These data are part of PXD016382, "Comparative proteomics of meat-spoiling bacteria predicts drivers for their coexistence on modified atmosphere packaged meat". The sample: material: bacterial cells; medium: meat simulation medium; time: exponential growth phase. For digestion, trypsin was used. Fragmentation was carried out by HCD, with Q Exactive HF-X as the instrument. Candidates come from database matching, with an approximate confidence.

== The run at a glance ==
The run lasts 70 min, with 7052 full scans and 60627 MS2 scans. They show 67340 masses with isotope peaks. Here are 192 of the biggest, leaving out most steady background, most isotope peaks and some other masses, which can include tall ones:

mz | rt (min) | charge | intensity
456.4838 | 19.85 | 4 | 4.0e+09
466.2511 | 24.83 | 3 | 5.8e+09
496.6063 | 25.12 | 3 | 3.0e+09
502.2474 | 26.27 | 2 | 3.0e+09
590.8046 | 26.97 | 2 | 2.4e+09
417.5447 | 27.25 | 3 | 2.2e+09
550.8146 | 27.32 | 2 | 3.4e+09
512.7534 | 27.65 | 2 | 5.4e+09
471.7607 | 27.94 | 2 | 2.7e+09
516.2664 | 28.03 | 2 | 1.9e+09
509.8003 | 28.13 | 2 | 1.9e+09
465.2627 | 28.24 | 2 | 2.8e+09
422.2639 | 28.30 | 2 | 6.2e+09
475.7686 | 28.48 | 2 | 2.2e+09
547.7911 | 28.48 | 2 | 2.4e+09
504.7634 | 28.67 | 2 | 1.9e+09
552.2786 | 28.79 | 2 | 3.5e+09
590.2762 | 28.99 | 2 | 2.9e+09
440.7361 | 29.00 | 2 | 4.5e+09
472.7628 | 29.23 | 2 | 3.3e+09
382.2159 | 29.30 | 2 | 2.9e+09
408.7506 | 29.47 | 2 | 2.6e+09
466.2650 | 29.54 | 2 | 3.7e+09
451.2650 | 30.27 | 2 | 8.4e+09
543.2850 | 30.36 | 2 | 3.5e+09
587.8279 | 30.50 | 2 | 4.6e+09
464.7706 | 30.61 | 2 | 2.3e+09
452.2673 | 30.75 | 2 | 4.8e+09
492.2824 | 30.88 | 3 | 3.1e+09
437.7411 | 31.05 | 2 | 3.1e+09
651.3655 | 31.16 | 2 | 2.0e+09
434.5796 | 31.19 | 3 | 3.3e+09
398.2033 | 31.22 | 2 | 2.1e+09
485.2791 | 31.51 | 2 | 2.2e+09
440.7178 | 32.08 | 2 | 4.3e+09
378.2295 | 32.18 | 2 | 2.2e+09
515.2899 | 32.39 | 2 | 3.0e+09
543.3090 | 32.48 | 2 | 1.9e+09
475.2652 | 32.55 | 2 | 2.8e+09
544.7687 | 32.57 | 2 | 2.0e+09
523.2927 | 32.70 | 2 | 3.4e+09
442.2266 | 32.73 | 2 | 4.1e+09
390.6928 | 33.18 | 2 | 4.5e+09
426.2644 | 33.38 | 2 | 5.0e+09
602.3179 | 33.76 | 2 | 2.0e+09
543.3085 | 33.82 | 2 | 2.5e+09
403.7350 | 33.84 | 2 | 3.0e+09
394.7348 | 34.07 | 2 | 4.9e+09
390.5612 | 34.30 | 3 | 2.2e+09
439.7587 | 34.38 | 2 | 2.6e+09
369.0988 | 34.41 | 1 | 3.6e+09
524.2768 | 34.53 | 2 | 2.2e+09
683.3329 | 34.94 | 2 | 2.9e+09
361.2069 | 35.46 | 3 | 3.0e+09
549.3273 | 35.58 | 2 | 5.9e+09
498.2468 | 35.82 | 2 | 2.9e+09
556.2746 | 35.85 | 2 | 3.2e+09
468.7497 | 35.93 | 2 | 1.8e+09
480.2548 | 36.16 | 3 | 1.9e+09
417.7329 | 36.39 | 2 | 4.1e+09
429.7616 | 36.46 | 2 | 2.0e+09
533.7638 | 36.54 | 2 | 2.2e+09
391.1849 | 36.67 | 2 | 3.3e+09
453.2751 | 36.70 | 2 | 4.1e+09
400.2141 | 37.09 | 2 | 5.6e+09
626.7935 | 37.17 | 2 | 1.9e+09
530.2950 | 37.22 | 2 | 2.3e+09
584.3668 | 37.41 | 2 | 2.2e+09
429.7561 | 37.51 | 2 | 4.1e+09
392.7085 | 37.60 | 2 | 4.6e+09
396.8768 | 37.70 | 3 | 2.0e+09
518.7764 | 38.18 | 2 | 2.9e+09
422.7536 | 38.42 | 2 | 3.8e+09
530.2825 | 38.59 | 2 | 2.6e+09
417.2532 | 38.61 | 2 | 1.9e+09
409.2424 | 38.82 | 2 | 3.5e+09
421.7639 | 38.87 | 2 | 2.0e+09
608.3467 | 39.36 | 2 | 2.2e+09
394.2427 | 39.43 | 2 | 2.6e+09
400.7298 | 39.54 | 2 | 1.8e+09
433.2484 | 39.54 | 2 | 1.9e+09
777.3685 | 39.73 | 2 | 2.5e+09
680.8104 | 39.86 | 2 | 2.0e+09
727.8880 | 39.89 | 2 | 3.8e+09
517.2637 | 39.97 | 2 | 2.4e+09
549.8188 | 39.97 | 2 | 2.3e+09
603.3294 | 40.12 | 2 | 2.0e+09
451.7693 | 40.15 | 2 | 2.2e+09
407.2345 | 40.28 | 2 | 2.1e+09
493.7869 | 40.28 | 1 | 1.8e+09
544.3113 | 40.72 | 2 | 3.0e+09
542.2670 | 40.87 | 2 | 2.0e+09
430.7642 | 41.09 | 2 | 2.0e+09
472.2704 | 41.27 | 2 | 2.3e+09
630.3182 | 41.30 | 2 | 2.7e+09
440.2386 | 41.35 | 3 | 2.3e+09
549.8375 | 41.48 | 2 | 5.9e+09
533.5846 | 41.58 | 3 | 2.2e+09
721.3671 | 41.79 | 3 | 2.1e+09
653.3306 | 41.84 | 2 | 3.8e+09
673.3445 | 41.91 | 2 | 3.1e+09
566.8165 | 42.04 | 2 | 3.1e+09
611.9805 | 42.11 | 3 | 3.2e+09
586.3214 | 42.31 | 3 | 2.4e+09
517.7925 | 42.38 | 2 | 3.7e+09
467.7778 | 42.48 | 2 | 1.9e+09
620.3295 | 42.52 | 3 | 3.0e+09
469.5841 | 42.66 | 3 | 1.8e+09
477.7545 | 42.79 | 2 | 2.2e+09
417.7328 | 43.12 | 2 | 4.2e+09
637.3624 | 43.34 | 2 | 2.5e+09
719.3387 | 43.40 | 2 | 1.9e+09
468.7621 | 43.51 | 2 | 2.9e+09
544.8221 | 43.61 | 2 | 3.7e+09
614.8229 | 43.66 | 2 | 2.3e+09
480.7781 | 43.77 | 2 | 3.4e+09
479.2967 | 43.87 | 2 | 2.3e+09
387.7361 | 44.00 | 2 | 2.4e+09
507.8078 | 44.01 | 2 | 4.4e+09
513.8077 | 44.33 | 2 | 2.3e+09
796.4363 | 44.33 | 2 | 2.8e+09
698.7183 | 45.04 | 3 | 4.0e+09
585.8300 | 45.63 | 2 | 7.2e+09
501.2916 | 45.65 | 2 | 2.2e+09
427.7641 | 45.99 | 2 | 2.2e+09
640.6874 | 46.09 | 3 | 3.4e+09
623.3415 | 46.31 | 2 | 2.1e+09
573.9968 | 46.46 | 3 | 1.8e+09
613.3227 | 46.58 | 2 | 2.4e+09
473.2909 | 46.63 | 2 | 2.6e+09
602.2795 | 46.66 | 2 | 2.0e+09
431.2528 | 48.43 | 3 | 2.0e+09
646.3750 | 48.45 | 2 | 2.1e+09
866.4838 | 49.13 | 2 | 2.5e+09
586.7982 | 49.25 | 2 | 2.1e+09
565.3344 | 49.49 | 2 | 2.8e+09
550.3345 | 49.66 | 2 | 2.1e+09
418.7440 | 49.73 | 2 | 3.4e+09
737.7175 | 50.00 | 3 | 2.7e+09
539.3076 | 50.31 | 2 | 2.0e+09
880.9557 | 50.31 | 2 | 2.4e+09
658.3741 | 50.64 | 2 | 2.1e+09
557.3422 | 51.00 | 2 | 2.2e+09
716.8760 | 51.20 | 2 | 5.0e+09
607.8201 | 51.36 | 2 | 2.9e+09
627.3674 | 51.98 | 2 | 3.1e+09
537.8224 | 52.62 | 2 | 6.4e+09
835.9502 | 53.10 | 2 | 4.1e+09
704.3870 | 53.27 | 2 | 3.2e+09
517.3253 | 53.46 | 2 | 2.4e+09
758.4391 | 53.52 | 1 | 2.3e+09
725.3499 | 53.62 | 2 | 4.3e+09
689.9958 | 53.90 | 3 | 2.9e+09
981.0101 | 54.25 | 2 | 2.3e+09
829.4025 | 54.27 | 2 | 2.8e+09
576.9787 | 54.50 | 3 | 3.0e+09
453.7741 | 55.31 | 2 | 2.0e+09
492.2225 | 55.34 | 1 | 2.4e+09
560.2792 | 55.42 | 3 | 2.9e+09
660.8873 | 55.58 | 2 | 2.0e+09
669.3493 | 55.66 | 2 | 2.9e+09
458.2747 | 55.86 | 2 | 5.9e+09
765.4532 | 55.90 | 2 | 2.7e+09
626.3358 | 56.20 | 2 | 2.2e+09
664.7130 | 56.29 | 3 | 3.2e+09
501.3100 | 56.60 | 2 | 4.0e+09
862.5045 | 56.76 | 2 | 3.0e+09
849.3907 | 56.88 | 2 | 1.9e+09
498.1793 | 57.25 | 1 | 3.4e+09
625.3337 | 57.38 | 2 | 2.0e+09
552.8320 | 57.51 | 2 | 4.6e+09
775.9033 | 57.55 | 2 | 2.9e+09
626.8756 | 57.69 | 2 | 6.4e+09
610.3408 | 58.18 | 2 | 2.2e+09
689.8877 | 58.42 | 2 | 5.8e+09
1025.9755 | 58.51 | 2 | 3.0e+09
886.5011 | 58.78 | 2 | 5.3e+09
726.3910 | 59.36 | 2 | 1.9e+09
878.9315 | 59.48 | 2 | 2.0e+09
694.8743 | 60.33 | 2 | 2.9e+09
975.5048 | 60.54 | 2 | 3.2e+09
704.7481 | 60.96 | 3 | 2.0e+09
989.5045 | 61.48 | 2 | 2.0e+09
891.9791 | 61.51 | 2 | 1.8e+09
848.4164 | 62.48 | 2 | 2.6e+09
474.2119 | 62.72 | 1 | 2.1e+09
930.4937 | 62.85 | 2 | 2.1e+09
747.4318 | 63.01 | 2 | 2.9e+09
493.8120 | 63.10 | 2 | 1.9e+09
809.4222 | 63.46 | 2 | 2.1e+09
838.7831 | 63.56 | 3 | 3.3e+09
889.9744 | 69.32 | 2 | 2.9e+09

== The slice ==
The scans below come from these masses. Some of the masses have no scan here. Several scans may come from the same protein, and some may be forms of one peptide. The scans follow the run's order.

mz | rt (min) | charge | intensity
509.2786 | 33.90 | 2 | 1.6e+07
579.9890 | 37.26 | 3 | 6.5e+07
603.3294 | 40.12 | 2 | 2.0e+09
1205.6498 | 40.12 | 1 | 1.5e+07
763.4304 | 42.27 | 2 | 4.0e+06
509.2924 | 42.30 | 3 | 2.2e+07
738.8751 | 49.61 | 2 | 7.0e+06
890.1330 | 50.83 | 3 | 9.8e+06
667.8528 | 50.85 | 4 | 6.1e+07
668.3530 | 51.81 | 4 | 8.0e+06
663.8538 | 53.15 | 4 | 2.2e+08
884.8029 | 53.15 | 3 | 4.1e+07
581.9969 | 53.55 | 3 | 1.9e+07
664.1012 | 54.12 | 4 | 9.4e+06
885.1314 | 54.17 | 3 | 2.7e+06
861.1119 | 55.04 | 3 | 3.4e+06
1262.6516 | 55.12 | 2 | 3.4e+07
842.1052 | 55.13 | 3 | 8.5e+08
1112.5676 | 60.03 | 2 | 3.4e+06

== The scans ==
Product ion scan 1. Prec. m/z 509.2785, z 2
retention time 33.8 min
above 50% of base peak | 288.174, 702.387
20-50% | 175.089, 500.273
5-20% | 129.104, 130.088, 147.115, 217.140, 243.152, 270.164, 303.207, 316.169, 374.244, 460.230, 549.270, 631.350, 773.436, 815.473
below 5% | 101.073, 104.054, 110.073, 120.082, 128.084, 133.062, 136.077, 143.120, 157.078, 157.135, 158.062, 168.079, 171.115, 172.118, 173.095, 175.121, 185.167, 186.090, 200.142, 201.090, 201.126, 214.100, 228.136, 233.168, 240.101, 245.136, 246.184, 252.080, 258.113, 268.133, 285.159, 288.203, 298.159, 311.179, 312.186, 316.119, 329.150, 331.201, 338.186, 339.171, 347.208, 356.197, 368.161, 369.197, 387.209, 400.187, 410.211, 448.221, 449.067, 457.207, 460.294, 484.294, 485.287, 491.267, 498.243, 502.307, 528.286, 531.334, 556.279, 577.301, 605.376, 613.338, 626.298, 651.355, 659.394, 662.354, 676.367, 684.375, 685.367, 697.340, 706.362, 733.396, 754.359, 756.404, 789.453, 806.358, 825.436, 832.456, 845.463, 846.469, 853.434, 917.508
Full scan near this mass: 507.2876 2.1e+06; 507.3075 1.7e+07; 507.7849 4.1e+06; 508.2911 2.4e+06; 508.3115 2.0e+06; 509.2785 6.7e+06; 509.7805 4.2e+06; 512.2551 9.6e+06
Top candidate: W(+15.99)IAEQAGVK
Probability correct: 0.90
Protein: Aldehyde-alcohol dehydrogenase (adhE, A0ABS7V234)
Assigned peaks:
ion	m/z
imm(Q)	101.073
y1-H2O+	129.104
y1-NH3+	130.088
y1+	147.115
int(AE-CO)	173.095
a1+	175.089
int(AE)	201.090
int(AGV)	228.136
int(EQ-H2O)	240.101
y2+	246.184
int(EQ)	258.113
a2+	288.174
b2-H2O+	298.159
y3+	303.207
b2+	316.169
int(AEQ)	329.150
int(QAGV)	356.197
b3-H2O+	369.197
y4+	374.244
b3+	387.209
int(AEQA)	400.187
b4-H2O+	498.243
precursor-H2O++	500.273
y5+	502.307
y6-H2O+	613.338
b5-H2O+	626.298
y6+	631.350
y7-H2O+	684.375
y7-NH3+	685.367
b6-H2O+	697.340
y7+	702.387
b7-H2O+	754.359
y8+	815.473
b8-H2O+	853.434

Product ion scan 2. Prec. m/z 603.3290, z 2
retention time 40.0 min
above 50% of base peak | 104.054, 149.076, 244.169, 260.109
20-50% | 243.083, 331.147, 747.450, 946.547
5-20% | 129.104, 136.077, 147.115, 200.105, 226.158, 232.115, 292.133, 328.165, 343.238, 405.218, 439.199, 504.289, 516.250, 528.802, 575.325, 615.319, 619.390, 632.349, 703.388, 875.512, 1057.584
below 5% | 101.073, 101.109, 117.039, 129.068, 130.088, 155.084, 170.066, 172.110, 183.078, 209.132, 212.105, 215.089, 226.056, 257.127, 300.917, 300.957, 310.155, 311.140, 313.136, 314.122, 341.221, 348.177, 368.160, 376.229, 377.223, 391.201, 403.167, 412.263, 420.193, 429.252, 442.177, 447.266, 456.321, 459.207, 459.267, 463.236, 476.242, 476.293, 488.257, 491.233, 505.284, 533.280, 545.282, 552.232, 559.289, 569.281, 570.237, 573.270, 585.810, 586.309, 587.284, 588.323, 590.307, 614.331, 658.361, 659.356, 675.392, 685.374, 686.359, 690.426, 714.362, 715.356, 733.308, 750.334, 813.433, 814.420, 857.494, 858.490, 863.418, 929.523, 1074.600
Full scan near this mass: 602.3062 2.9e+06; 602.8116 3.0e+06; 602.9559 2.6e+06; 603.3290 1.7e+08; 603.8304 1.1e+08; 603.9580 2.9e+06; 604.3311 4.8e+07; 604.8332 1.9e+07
Top candidate: MQAQGAYLVPK
Probability correct: 0.99
Protein: Aldehyde-alcohol dehydrogenase (adhE, A0ABS7V234)
Assigned peaks:
ion	m/z
imm(Q)	101.073
imm(K)	101.109
imm(M)	104.054
int(GA)	129.068
y1-H2O+	129.104
y1-NH3+	130.088
imm(Y)	136.077
y1+	147.115
int(QA-CO)	172.110
int(QA)	200.105
y2-H2O+	226.158
a2+	232.115
b2-NH3+	243.083
y2+	244.169
int(AQG)	257.127
b2+	260.109
int(GAY)	292.133
b3-H2O+	313.136
b3-NH3+	314.122
int(QAQ)	328.165
b3+	331.147
y3+	343.238
int(YLV)	376.229
int(GAYL)	405.218
int(QGAY)	420.193
b4-NH3+	442.177
int(AYLV)	447.266
y4+	456.321
b4+	459.207
b6-NH3+	570.237
y5+	619.390
y6+	690.426
b7-NH3+	733.308
y7+	747.450
b7+	750.334
y8-NH3+	858.490
b8+	863.418
y8+	875.512
y9-NH3+	929.523
y9+	946.547
y10-NH3+	1057.584
y10+	1074.600

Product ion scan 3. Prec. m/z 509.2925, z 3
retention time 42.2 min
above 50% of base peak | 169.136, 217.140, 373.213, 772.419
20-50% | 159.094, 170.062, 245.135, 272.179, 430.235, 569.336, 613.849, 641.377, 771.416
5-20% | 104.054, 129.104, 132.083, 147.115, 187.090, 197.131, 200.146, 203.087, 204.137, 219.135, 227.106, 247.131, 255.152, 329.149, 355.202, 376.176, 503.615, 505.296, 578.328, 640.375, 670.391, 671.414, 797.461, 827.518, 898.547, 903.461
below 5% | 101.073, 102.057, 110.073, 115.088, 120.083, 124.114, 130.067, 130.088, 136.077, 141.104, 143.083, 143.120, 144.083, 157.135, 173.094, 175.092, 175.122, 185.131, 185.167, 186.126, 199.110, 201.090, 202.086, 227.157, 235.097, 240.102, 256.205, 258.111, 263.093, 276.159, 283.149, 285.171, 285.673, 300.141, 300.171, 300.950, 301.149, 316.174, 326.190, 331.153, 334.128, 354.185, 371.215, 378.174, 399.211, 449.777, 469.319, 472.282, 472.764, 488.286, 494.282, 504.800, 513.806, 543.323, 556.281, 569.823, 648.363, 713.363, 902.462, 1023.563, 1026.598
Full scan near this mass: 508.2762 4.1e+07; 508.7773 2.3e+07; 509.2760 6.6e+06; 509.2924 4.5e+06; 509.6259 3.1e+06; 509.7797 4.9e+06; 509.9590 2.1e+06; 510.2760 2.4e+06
Top candidate: WIAEQAGVKIPEGK
Probability correct: 0.99
Protein: Aldehyde-alcohol dehydrogenase (adhE, A0ABS7V234)
Assigned peaks:
ion	m/z
imm(Q)	101.073
imm(E)	102.057
y1-H2O+	129.104
y1-NH3+	130.088
y1+	147.115
imm(W)	159.094
y2-H2O+	186.126
y2+	204.137
a2+	272.179
b2+	300.171
int(AEQ)	329.149
b3+	371.215
y4+	430.235
y9++	449.777
precursor-NH3+++	503.615
y10-H2O++	504.800
y10-NH3++	505.296
y10++	513.806
y5+	543.323
y11++	578.328
y12++	613.849
y13++	670.391
y6+	671.414
y9+	898.547
y10+	1026.598
Probable second peptide in the scan: LMMAPVPEK/2 at m/z 508.28, with b2+ 245.135, y2+ 276.159, y3+ 373.213, b3+ 376.176, y4+ 472.282, y5+ 569.336, y6+ 640.375, y7+ 771.416, y8+ 902.462

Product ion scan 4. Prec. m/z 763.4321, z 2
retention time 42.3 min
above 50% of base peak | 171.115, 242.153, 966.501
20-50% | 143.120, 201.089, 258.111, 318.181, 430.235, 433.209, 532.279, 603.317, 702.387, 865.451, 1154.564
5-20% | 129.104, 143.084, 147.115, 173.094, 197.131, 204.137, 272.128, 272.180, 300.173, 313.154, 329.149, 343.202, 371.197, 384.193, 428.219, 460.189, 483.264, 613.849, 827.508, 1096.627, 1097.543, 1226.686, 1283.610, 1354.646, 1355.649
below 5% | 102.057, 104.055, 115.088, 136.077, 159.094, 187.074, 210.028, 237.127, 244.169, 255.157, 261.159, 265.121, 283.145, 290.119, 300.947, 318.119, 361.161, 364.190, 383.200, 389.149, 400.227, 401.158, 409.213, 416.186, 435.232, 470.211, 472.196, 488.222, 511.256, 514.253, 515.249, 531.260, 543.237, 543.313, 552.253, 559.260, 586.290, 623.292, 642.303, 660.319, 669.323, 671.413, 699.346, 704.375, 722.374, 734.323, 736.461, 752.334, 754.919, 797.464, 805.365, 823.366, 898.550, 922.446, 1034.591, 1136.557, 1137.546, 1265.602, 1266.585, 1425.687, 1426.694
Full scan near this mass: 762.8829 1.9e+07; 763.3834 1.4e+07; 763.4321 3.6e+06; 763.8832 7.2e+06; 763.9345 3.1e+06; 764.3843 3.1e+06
The same neutral mass as scan 3, at another charge and at about the same time. Recurring here: scan 3's b2+, y1+, y2+, y4+, y5+, y6+, y9+ and y12++.
Top candidate: WIAEQAGVKIPEGK
Probability correct: 0.99
Protein: Aldehyde-alcohol dehydrogenase (adhE, A0ABS7V234)
Assigned peaks:
ion	m/z
imm(E)	102.057
y1-H2O+	129.104
y1+	147.115
imm(W)	159.094
y2+	204.137
a2+	272.180
b2+	300.173
y4+	430.235
b9-H2O++	483.264
y5+	543.313
y12++	613.849
y6+	671.413
b6+	699.346
precursor-NH3++	754.919
y8+	827.508
y9+	898.550
b10+	1096.627
y12+	1226.686
Probable second peptide in the scan: VAAEGMTYVAVDGNK/2 at m/z 762.88, with b2+ 171.115, b3+ 242.153, y2+ 261.159, y3+ 318.181, b4+ 371.197, b5+ 428.219, y4+ 433.209, y5+ 532.279, b6+ 559.260, y6+ 603.317, y7+ 702.387, y8+ 865.451, b9+ 922.446, y9+ 966.501, y10+ 1097.543, y11+ 1154.564, y12+ 1283.610, y13+ 1354.646, y14+ 1425.687

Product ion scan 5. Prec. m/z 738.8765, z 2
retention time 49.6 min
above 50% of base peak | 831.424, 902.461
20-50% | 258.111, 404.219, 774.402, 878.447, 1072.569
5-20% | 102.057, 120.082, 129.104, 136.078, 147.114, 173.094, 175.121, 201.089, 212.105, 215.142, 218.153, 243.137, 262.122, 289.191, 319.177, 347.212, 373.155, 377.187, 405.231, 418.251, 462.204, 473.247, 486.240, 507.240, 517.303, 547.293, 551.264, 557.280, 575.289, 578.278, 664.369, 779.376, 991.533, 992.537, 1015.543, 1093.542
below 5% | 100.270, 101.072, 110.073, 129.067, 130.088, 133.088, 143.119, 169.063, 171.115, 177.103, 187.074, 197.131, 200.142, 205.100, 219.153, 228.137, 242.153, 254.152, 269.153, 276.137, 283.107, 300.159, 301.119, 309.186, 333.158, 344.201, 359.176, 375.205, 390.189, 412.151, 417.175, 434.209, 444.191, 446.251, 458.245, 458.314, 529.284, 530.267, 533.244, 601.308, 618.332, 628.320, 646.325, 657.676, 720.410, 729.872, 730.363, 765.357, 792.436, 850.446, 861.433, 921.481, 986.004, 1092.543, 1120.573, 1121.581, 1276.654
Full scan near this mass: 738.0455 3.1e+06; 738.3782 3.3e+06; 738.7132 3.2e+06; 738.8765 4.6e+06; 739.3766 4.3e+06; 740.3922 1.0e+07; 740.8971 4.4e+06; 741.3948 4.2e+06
Top candidate: AEGFGIAGPVAGMSGR
Probability correct: 0.99
Protein: Aldehyde-alcohol dehydrogenase (adhE, A0ABS7V234)
Assigned peaks:
ion	m/z
int(AG-CO)	101.072
imm(E)	102.057
imm(F)	120.082
int(AG)	129.067
int(GI-CO)	143.119
int(EG-H2O)	169.063
int(GI)	171.115
a2+	173.094
y1+	175.121
int(GF-CO)	177.103
int(EG)	187.074
int(PV)	197.131
b2+	201.089
int(GF)	205.100
int(VAG)	228.137
int(GIA)	242.153
int(GPV)	254.152
b3+	258.111
int(GFG)	262.122
y3+	319.177
int(VAGM)	359.176
int(GFGI)	375.205
a5+	434.209
b5-H2O+	444.191
b5+	462.204
y5+	507.240
a6+	547.293
b6-H2O+	557.280
b6+	575.289
y6+	578.278
a7+	618.332
b7-H2O+	628.320
b7+	646.325
precursor-H2O++	729.872
precursor-NH3++	730.363
y8+	774.402
y9+	831.424
y10+	902.461
y11+	1015.543
y12+	1072.569
y14+	1276.654

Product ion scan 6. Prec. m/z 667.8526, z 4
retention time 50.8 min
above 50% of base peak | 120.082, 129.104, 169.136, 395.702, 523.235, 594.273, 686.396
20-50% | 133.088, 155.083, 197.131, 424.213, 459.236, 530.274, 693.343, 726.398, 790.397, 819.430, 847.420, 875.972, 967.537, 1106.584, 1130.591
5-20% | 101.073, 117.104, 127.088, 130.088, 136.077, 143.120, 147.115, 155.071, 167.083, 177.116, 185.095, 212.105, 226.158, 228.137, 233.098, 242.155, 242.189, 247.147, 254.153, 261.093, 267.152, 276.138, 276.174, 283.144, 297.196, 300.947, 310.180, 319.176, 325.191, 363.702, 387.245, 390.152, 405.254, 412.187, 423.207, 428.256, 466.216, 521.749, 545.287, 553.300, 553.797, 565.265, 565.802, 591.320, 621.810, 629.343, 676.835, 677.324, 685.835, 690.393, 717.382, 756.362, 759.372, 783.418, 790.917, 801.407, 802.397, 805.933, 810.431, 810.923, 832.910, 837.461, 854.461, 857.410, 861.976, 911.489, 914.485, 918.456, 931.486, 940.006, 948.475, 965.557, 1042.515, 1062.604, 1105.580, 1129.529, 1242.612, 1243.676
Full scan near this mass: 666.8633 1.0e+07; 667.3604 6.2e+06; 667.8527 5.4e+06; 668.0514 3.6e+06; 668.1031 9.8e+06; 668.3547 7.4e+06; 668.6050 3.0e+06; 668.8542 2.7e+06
Top candidate: KIADYVFKPNAEGFGIAGPVAGM(+15.99)SGR
Probability correct: 0.99
Protein: Aldehyde-alcohol dehydrogenase (adhE, A0ABS7V234)
Assigned peaks:
ion	m/z
imm(F)	120.082
imm(Y)	136.077
int(VAG)	228.137
int(GIA)	242.155
b2+	242.189
int(GPV)	254.153
int(PNA)	283.144
y3+	319.176
int(AGPV)	325.191
y8-CH4SO++	363.702
y8++	395.702
int(PNAE)	412.187
y9++	424.213
b4+	428.256
y5-CH4SO+	459.236
y4+	466.216
y5+	523.235
y6-CH4SO+	530.274
b5+	591.320
y6+	594.273
y7-CH4SO+	629.343
b6+	690.393
y7+	693.343
b13++	717.382
y8-CH4SO+	726.398
y9-CH4SO+	783.418
y8+	790.397
b14++	790.917
b15-H2O++	810.431
b15-NH3++	810.923
b15++	819.430
b7+	837.461
y9+	847.420
y10-CH4SO+	854.461
b16++	875.972
b17++	911.489
y10+	918.456
b18-NH3++	931.486
b18++	940.006
b8+	965.557
y11-CH4SO+	967.537
b9+	1062.604

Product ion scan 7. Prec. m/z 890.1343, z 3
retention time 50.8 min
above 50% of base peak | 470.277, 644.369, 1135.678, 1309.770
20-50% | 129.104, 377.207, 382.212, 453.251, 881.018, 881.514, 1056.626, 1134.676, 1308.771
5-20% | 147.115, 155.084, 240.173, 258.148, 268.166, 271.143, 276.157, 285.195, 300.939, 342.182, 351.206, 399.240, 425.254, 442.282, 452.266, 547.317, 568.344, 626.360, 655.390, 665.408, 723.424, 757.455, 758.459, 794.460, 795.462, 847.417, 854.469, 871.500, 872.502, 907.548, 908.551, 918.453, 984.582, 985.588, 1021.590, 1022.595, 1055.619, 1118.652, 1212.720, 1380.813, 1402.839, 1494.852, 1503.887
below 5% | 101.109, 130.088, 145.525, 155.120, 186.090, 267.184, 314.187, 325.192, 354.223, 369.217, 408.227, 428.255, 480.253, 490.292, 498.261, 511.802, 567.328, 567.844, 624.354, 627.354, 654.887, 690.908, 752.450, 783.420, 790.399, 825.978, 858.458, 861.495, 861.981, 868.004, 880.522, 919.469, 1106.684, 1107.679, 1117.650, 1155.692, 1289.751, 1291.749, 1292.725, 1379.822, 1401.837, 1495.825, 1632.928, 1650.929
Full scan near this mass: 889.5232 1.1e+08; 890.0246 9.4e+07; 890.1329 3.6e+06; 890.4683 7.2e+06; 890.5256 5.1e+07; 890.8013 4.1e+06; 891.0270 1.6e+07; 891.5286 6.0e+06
Same neutral mass as scan 6, at another charge and at about the same time. Recurring here: scan 6's b4+, y8+, y9+ and y10+.
Top candidate: KIADYVFKPNAEGFGIAGPVAGM(+15.99)SGR
Probability correct: 0.60
Protein: Aldehyde-alcohol dehydrogenase (adhE, A0ABS7V234), if the peptide is right
Assigned peaks:
ion	m/z
a1+	101.109
b4+	428.255
b11++	624.354
y9-CH4SO+	783.420
y8+	790.399
y9+	847.417
y10+	918.453
Probable second peptide in the scan: KGVNAPGVAINLPGITEK/2 at m/z 889.52, with y1+ 147.115, y2+ 276.157, b3+ 285.195, y3+ 377.207, b4+ 399.240, b5+ 470.277, y4+ 490.292, y5+ 547.317, b6+ 567.328, y6+ 644.369, b8+ 723.424, y7+ 757.455, b9+ 794.460, y8+ 871.500, b10+ 907.548, y9+ 984.582, b11+ 1021.590, y10+ 1055.619, b12+ 1134.676, y13+ 1308.771, b15+ 1401.837

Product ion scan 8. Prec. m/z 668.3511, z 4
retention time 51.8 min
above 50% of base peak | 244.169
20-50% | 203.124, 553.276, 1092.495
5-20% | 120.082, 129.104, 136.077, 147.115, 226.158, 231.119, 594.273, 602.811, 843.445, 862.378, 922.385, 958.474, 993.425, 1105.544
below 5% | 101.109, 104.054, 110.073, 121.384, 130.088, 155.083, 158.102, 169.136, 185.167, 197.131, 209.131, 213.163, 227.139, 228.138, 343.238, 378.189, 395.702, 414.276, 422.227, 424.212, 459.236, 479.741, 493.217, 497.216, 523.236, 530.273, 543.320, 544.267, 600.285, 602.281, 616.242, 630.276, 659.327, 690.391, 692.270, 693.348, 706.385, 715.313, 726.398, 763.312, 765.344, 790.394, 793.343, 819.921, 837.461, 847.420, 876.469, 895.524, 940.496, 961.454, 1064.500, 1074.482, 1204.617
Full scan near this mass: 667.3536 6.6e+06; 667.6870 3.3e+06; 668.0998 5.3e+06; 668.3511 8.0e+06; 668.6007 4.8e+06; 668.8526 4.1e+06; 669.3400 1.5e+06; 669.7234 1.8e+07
Top candidate: KIADYVFKPN(+0.98)AEGFGIAGPVAGM(+15.99)SGR with an M+1 precursor
Probability correct: 0.90
Protein: Aldehyde-alcohol dehydrogenase (adhE, A0ABS7V234)
Assigned peaks:
ion	m/z
a1+	101.109
imm(M)	104.054
imm(F)	120.082
imm(Y)	136.077
y8++	395.702
y9++	424.212
y5-CH4SO+	459.236
y5+	523.236
y6-CH4SO+	530.273
y6+	594.273
b6+	690.391
y7+	693.348
y8-CH4SO+	726.398
y8+	790.394
b15++	819.921
b7+	837.461
y9+	847.420
b16++	876.469
b18++	940.496

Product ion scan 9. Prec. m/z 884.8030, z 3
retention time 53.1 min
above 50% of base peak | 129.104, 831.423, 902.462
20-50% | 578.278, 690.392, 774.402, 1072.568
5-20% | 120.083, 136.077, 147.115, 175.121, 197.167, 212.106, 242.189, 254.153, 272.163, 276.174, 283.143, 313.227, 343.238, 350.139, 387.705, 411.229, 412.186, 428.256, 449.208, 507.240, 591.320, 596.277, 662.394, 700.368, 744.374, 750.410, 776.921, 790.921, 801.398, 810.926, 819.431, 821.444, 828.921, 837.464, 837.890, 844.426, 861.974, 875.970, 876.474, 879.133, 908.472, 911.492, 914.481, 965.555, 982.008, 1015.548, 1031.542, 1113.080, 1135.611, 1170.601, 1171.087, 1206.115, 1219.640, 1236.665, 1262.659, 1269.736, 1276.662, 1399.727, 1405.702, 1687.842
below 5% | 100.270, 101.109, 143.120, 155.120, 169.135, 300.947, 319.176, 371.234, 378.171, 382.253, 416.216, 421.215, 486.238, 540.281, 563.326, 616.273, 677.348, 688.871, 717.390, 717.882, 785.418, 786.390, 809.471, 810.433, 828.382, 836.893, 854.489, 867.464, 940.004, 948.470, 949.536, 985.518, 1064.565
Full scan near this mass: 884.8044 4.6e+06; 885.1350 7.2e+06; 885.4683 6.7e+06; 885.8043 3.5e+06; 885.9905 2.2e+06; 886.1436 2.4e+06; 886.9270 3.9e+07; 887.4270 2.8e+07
Compared with scan 6, this peptide measures about 15.99 Da lighter. The peaks in common include that scan's b8+, b13++, b14++, b15++, b16++, b17++, b18++ and y3+. Moved by the same mass, divided by the ion's charge: scan 6's y5+ to 507.240, y6+ to 578.278, y7+ to 677.348, y8+ to 774.402, y8++ to 387.705.
Top candidate: KIADYVFKPNAEGFGIAGPVAGMSGR
Probability correct: 0.99
Protein: Aldehyde-alcohol dehydrogenase (adhE, A0ABS7V234)
Assigned peaks:
ion	m/z
a1+	101.109
imm(F)	120.083
imm(Y)	136.077
y1+	175.121
int(PN)	212.106
b2+	242.189
int(GPV)	254.153
int(FK)	276.174
int(PNA)	283.143
b3+	313.227
y3+	319.176
int(ADY)	350.139
int(DYV)	378.171
y8++	387.705
b4-NH3+	411.229
int(PNAE)	412.186
y9++	416.216
b4+	428.256
int(ADYV)	449.208
y5+	507.240
a5+	563.326
y6+	578.278
b5+	591.320
a6+	662.394
y7+	677.348
b12++	688.871
b6+	690.392
b13++	717.390
y8+	774.402
b14++	790.921
b15++	819.431
y9+	831.423
b7+	837.464
y18++	844.426
b16-NH3++	867.464
b16++	875.970
b16++ M+1	876.474
precursor-NH3+++	879.133
y10+	902.462
y19++	908.472
b17++	911.492
b18++	940.004
b8+	965.555
y20++	982.008
y11+	1015.548
y21++	1031.542
y12+	1072.568
y22++	1113.080
y24++	1206.115
y13+	1219.640
y25++	1262.659
y14+	1276.662
y15+	1405.702
y18+	1687.842

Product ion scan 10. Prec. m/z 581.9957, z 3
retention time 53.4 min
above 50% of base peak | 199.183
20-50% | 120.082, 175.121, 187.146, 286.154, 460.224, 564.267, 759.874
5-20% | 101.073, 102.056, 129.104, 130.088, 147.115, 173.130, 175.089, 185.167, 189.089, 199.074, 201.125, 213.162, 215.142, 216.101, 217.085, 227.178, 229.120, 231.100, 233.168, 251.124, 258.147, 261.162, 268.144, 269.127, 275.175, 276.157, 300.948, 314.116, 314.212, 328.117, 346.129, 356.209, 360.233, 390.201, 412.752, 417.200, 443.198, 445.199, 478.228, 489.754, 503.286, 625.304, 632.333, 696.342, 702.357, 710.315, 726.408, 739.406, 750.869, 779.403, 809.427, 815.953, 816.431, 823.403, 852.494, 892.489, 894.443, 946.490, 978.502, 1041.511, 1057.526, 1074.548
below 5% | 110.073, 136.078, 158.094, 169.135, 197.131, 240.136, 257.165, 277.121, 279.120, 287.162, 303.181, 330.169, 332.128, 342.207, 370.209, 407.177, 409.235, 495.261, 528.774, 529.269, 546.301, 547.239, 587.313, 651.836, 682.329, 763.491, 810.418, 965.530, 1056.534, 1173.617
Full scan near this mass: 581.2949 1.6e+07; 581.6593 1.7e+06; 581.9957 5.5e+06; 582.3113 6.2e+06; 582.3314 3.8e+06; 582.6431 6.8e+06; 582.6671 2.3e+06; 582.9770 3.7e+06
Top candidate: IPEGKDVLLFELDQK
Probability correct: 0.99
Protein: Aldehyde-alcohol dehydrogenase (adhE, A0ABS7V234)
Assigned peaks:
ion	m/z
imm(Q)	101.073
imm(E)	102.056
imm(F)	120.082
y1-H2O+	129.104
y1-NH3+	130.088
y1+	147.115
y2-H2O+	257.165
y2-NH3+	258.147
y2+	275.175
b7++	370.209
y3+	390.201
y4+	503.286
y5+	632.333
b13-H2O++	726.408
b7+	739.406
y6+	779.403
y14++	815.953
b8+	852.494
y7+	892.489

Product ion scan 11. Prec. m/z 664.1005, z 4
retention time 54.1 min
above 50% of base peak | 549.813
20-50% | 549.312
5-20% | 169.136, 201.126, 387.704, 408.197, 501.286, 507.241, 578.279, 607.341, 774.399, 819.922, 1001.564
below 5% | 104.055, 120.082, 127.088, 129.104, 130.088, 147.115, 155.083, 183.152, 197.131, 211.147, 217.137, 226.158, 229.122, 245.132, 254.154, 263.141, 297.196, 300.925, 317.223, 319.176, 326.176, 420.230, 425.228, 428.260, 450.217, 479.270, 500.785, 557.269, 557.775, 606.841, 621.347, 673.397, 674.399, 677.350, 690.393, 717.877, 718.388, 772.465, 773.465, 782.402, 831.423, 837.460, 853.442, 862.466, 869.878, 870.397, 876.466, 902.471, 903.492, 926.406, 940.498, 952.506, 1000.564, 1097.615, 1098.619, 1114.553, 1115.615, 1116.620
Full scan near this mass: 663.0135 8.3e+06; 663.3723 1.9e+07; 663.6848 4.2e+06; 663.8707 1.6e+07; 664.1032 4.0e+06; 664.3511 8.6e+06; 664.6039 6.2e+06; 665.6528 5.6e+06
Against scan 9, the neutral mass is about 0.99 Da heavier. Recurring here: scan 9's y3+, y5+, y6+, y7+, y8+, y8++, y9+ and y10+. Shifted by that mass, divided by the ion's charge: that scan's b13++ to 717.877, b15++ to 819.922, b16++ to 876.466, b18++ to 940.498.
Top candidate: KIADYVFKPN(+0.98)AEGFGIAGPVAGMSGR
Probability correct: 0.80
Protein: Aldehyde-alcohol dehydrogenase (adhE, A0ABS7V234), if the peptide is right
Assigned peaks:
ion	m/z
imm(M)	104.055
imm(F)	120.082
int(GPV)	254.154
y3+	319.176
y8++	387.704
b4+	428.260
y4+	450.217
y5+	507.241
y6+	578.279
y7+	677.350
b6+	690.393
b13++	717.877
y8+	774.399
b14-H2O++	782.402
b15++	819.922
y9+	831.423
b7+	837.460
b16++	876.466
y10+	902.471
b18++	940.498

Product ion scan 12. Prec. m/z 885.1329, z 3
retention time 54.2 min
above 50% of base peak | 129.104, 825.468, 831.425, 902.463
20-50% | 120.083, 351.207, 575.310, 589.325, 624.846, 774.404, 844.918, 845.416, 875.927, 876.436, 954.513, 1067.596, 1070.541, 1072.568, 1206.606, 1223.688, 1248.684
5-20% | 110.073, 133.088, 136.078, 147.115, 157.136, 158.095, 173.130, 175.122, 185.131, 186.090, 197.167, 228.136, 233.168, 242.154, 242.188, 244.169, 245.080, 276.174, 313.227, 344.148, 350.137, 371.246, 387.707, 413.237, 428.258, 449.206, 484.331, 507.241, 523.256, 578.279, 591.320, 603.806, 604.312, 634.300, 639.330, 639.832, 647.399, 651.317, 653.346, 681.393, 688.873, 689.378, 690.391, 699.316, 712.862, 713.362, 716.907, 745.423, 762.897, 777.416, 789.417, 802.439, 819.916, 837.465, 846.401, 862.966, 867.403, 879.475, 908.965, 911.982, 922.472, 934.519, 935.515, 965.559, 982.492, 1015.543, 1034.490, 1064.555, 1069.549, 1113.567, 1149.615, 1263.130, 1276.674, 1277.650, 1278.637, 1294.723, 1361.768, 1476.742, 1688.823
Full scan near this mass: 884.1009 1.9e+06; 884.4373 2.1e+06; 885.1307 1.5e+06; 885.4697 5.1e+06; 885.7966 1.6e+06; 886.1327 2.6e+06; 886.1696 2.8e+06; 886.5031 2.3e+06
Against scan 9, the neutral mass is about 0.99 Da heavier. Shared peaks include scan 9's y6+, y8+, y8++, y9+, y10+, y11+, y12+ and y14+. Moved by the same mass, divided by the ion's charge: that scan's b15++ to 819.916, b17++ to 911.982, y18+ to 1688.823, y18++ to 844.918, y19++ to 908.965.
Top candidate: KIADYVFKPN(+0.98)AEGFGIAGPVAGMSGR
Probability correct: 0.95
Protein: Aldehyde-alcohol dehydrogenase (adhE, A0ABS7V234)
Assigned peaks:
ion	m/z
imm(F)	120.083
imm(Y)	136.078
y1-NH3+	158.095
y1+	175.122
int(VAG)	228.136
int(GIA)	242.154
b2+	242.188
b3+	313.227
int(ADY)	350.137
y8++	387.707
b4+	428.258
int(ADYV)	449.206
y5+	507.241
y6+	578.279
b10++	589.325
b5+	591.320
b11++	624.846
b6+	690.391
y8+	774.404
b15++	819.916
y9+	831.425
b7+	837.465
y18++	844.918
y18++ M+1	845.416
y10+	902.463
y19++	908.965
b17++	911.982
b8+	965.559
y20++	982.492
y11+	1015.543
y12+	1072.568
y22++	1113.567
y24++	1206.606
b11+	1248.684
y25++	1263.130
y14+	1276.674
y16+	1476.742
y18+	1688.823

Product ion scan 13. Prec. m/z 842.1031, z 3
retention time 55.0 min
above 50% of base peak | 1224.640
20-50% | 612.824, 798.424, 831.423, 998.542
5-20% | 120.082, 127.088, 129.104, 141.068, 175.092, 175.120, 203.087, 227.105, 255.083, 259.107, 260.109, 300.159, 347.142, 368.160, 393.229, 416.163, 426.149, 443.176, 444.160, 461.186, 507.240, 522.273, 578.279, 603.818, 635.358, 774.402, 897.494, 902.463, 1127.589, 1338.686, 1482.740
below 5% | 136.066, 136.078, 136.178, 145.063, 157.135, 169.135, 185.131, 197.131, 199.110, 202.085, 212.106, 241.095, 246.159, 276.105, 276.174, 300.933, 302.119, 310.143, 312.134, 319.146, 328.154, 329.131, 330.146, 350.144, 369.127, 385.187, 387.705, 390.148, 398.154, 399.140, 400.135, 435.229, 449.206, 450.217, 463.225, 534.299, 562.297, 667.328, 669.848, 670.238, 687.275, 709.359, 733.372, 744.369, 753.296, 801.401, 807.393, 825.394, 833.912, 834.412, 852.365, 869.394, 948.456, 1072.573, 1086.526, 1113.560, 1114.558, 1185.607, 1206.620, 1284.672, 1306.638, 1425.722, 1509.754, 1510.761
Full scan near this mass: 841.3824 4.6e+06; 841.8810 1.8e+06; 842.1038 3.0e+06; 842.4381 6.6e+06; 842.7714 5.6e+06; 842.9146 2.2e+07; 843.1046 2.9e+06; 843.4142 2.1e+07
Compared with scan 9, the neutral mass is about 128.10 Da lighter. Shared peaks include that scan's y1+, y5+, y6+, y8+, y8++, y9+, y10+ and y12+. Shifted by that mass: that scan's b3+ to 185.131 (b2+ here), b4+ to 300.159 (b3+ here), b5+ to 463.225 (b4+ here), b6+ to 562.297 (b5+ here), b7+ to 709.359 (b6+ here).
Top candidate: IADYVFKPNAEGFGIAGPVAGMSGR
Probability correct: 0.99
Protein: Aldehyde-alcohol dehydrogenase (adhE, A0ABS7V234)
Assigned peaks:
ion	m/z
imm(F)	120.082
imm(Y)	136.078
a2+	157.135
y1+	175.120
b2+	185.131
b3+	300.159
y8++	387.705
a4+	435.229
y4+	450.217
b4+	463.225
y5+	507.240
a5+	534.299
b5+	562.297
y6+	578.279
b6+	709.359
y8+	774.402
y9+	831.423
y10+	902.463
y12+	1072.573
b14+	1509.754
b14+ M+1	1510.761
Probable second peptide in the scan: AMGSNPETVYLEFAR/2 at m/z 842.92, with b2+ 203.087, y2+ 246.159, b3+ 260.109, b4+ 347.142, y3+ 393.229, b5+ 461.186, y4+ 522.273, y5+ 635.358, y6+ 798.424, y7+ 897.494, y8+ 998.542, y9+ 1127.589, y10+ 1224.640, y11+ 1338.686, y12+ 1425.722, y13+ 1482.740

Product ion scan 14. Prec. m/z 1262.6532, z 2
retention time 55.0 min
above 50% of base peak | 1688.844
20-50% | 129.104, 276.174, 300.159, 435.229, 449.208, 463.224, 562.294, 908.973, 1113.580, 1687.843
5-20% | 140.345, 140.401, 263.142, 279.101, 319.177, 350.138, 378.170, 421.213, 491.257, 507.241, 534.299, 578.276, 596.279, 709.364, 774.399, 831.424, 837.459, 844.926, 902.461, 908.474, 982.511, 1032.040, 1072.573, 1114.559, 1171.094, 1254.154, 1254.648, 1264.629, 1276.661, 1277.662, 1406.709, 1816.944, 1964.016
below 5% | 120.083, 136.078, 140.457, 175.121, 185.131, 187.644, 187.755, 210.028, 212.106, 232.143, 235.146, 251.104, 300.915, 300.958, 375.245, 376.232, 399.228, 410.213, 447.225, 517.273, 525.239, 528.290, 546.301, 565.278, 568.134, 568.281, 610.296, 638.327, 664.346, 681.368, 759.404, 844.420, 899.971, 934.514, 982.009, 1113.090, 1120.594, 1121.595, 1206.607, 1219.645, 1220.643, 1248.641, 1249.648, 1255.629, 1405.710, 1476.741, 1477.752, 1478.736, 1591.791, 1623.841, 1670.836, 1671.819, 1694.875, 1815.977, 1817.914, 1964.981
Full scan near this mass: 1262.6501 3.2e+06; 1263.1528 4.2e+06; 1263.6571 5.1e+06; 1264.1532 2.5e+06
The same neutral mass as scan 13, at another charge and at about the same time. The peaks in common include that scan's b6+, y1+, y5+, y6+, y8+, y9+, y10+ and y12+.
Top candidate: IADYVFKPNAEGFGIAGPVAGMSGR
Probability correct: 0.99
Protein: Aldehyde-alcohol dehydrogenase (adhE, A0ABS7V234)
Assigned peaks:
ion	m/z
imm(F)	120.083
imm(Y)	136.078
y1+	175.121
b2+	185.131
y2+	232.143
b3+	300.159
y3+	319.177
int(ADY)	350.138
int(VFK)	375.245
int(DYV)	378.170
int(YVF)	410.213
a4+	435.229
int(ADYV)	449.208
b4+	463.224
y5+	507.241
int(DYVF)	525.239
a5+	534.299
b5+	562.294
y6+	578.276
a6+	681.368
b6+	709.364
y8+	774.399
y9+	831.424
b7+	837.459
y18++	844.420
y10+	902.461
y19++	908.474
b8+	934.514
y20++	982.009
y12+	1072.573
y13+	1219.645
a11+	1220.643
b11+	1248.641
b11+ M+1	1249.648
y14+	1276.661
y14+ M+1	1277.662
y15+	1405.710
y16+	1476.741
y16+ M+1	1477.752
y18+	1687.843

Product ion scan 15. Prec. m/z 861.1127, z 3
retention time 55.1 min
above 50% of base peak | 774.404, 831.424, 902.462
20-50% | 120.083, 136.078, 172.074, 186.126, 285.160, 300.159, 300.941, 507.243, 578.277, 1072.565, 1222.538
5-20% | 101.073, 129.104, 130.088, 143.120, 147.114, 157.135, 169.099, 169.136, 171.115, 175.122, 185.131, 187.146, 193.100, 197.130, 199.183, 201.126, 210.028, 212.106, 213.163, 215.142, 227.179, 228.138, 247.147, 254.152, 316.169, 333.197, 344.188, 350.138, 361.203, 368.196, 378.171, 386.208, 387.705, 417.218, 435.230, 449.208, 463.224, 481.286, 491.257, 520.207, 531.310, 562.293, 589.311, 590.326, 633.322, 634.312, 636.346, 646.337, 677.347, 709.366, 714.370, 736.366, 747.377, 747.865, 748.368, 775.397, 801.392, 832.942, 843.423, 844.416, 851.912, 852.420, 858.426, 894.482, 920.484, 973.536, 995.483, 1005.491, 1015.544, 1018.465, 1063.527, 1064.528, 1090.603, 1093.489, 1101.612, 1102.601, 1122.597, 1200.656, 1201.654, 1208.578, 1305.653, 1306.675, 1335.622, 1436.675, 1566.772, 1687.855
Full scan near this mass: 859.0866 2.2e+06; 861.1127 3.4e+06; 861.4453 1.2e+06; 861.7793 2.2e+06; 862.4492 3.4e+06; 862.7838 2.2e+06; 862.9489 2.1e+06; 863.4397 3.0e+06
Compared with scan 14, this peptide measures about 57.02 Da heavier. The peaks in common include scan 14's y5+, y6+, y8+, y9+, y10+, y12+, y18+ and y18++. Moved by the same mass: scan 14's b7+ to 894.482, b11+ to 1305.653.
Top candidate: IADYVFK(+57.02)PNAEGFGIAGPVAGMSGR
Probability correct: 0.90
Protein: Aldehyde-alcohol dehydrogenase (adhE, A0ABS7V234)
Assigned peaks:
ion	m/z
imm(F)	120.083
imm(Y)	136.078
int(GI-CO)	143.120
a2+	157.135
int(PV-CO)	169.136
int(GI)	171.115
y1+	175.122
b2+	185.131
int(PV)	197.130
int(PN)	212.106
int(VAG)	228.138
int(VF)	247.147
int(GPV)	254.152
b3+	300.159
int(FK(+57.02))	333.197
int(ADY)	350.138
int(DYV)	378.171
y8++	387.705
a4+	435.230
int(ADYV)	449.208
b4+	463.224
y5+	507.243
b5+	562.293
y6+	578.277
y7+	677.347
b6+	709.366
y8+	774.404
y9+	831.424
y18++	844.416
b7+	894.482
y10+	902.462
b8-H2O+	973.536
y11+	1015.544
y12+	1072.565
b11+	1305.653
b14+	1566.772
y18+	1687.855

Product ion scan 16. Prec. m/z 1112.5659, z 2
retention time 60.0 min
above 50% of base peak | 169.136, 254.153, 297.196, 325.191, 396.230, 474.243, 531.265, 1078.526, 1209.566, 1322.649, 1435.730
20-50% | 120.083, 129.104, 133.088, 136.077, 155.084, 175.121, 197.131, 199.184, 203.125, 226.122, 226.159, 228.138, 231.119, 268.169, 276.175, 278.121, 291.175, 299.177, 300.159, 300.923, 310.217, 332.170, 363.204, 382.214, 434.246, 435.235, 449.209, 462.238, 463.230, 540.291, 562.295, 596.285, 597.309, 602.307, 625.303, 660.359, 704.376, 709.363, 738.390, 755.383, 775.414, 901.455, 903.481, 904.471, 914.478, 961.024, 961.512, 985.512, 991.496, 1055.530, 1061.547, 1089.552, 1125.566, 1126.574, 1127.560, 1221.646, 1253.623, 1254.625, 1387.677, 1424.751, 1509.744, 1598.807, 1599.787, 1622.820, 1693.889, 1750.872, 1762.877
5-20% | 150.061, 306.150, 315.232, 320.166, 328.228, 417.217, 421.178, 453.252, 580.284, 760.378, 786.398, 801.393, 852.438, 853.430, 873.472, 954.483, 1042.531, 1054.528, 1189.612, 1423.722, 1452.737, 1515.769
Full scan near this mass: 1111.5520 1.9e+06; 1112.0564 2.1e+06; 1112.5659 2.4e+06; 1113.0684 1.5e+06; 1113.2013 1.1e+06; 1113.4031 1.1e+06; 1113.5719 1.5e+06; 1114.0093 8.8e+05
Compared with scan 13, this peptide measures about 300.17 Da lighter. Recurring here: scan 13's b3+, b4+, b5+, b6+ and b14+. Moved by the same mass: that scan's y8+ to 474.243 (y5+ here), y9+ to 531.265 (y6+ here), y10+ to 602.307 (y7+ here).
Top candidate: IADYVFKPNAEGFGIAGPVAGM
Probability correct: 0.98
Protein: Aldehyde-alcohol dehydrogenase (adhE, A0ABS7V234)
Assigned peaks:
ion	m/z
imm(F)	120.083
imm(Y)	136.077
y1+	150.061
int(AGP)	226.122
int(VAG)	228.138
int(GPV)	254.153
int(PVA)	268.169
y3+	278.121
int(GIAG)	299.177
b3+	300.159
int(AGPV)	325.191
int(ADYV)	449.209
b4+	463.230
y5+	474.243
y6+	531.265
b5+	562.295
y7+	602.307
b6+	709.363
b14++	755.383
y19-NH3++	954.483
y15+	1387.677
b13-NH3+	1435.730
b13+	1452.737
b14+	1509.744
y16+	1515.769
b15+	1622.820
b16+	1693.889
b17+	1750.872
Probable second peptide in the scan: YGVAAYYIIMSSEASSNLQR/2 at m/z 1112.04, with y1+ 175.121, b3+ 320.166, b5+ 462.238, b6+ 625.303, y6+ 704.376, y7+ 775.414, b8+ 901.455, y9+ 991.496, y10+ 1078.526, y11+ 1209.566, y12+ 1322.649, y14+ 1598.807

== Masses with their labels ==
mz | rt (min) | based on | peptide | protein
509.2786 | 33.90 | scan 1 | W(+15.99)IAEQAGVK | adhE
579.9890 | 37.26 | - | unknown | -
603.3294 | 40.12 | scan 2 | MQAQGAYLVPK | adhE
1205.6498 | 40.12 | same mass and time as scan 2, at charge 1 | MQAQGAYLVPK | adhE
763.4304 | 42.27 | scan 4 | WIAEQAGVKIPEGK | adhE
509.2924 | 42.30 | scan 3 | WIAEQAGVKIPEGK | adhE
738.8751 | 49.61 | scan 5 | AEGFGIAGPVAGMSGR | adhE
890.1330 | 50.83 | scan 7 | KIADYVFKPNAEGFGIAGPVAGM(+15.99)SGR (uncertain) | adhE, if the peptide is right
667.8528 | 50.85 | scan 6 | KIADYVFKPNAEGFGIAGPVAGM(+15.99)SGR | adhE
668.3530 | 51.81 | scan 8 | KIADYVFKPN(+0.98)AEGFGIAGPVAGM(+15.99)SGR with an M+1 precursor | adhE
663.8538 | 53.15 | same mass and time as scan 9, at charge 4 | KIADYVFKPNAEGFGIAGPVAGMSGR | adhE
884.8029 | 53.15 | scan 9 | KIADYVFKPNAEGFGIAGPVAGMSGR | adhE
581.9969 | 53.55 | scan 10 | IPEGKDVLLFELDQK | adhE
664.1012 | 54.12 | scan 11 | KIADYVFKPN(+0.98)AEGFGIAGPVAGMSGR (uncertain) | adhE, if the peptide is right
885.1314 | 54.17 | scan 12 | KIADYVFKPN(+0.98)AEGFGIAGPVAGMSGR | adhE
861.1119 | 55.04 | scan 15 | IADYVFK(+57.02)PNAEGFGIAGPVAGMSGR | adhE
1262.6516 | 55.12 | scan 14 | IADYVFKPNAEGFGIAGPVAGMSGR | adhE
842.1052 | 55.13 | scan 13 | IADYVFKPNAEGFGIAGPVAGMSGR | adhE
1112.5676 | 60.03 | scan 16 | IADYVFKPNAEGFGIAGPVAGM | adhE

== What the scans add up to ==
- Scans 1, 2, 3, 4, 5, 6, 8, 9, 10, 12, 13, 14, 15 and 16: 8 peptides of Aldehyde-alcohol dehydrogenase (adhE, A0ABS7V234). These scans cover residues 287-297 and 302-351 of its 900 residues. Scans 7 and 11 may belong here too.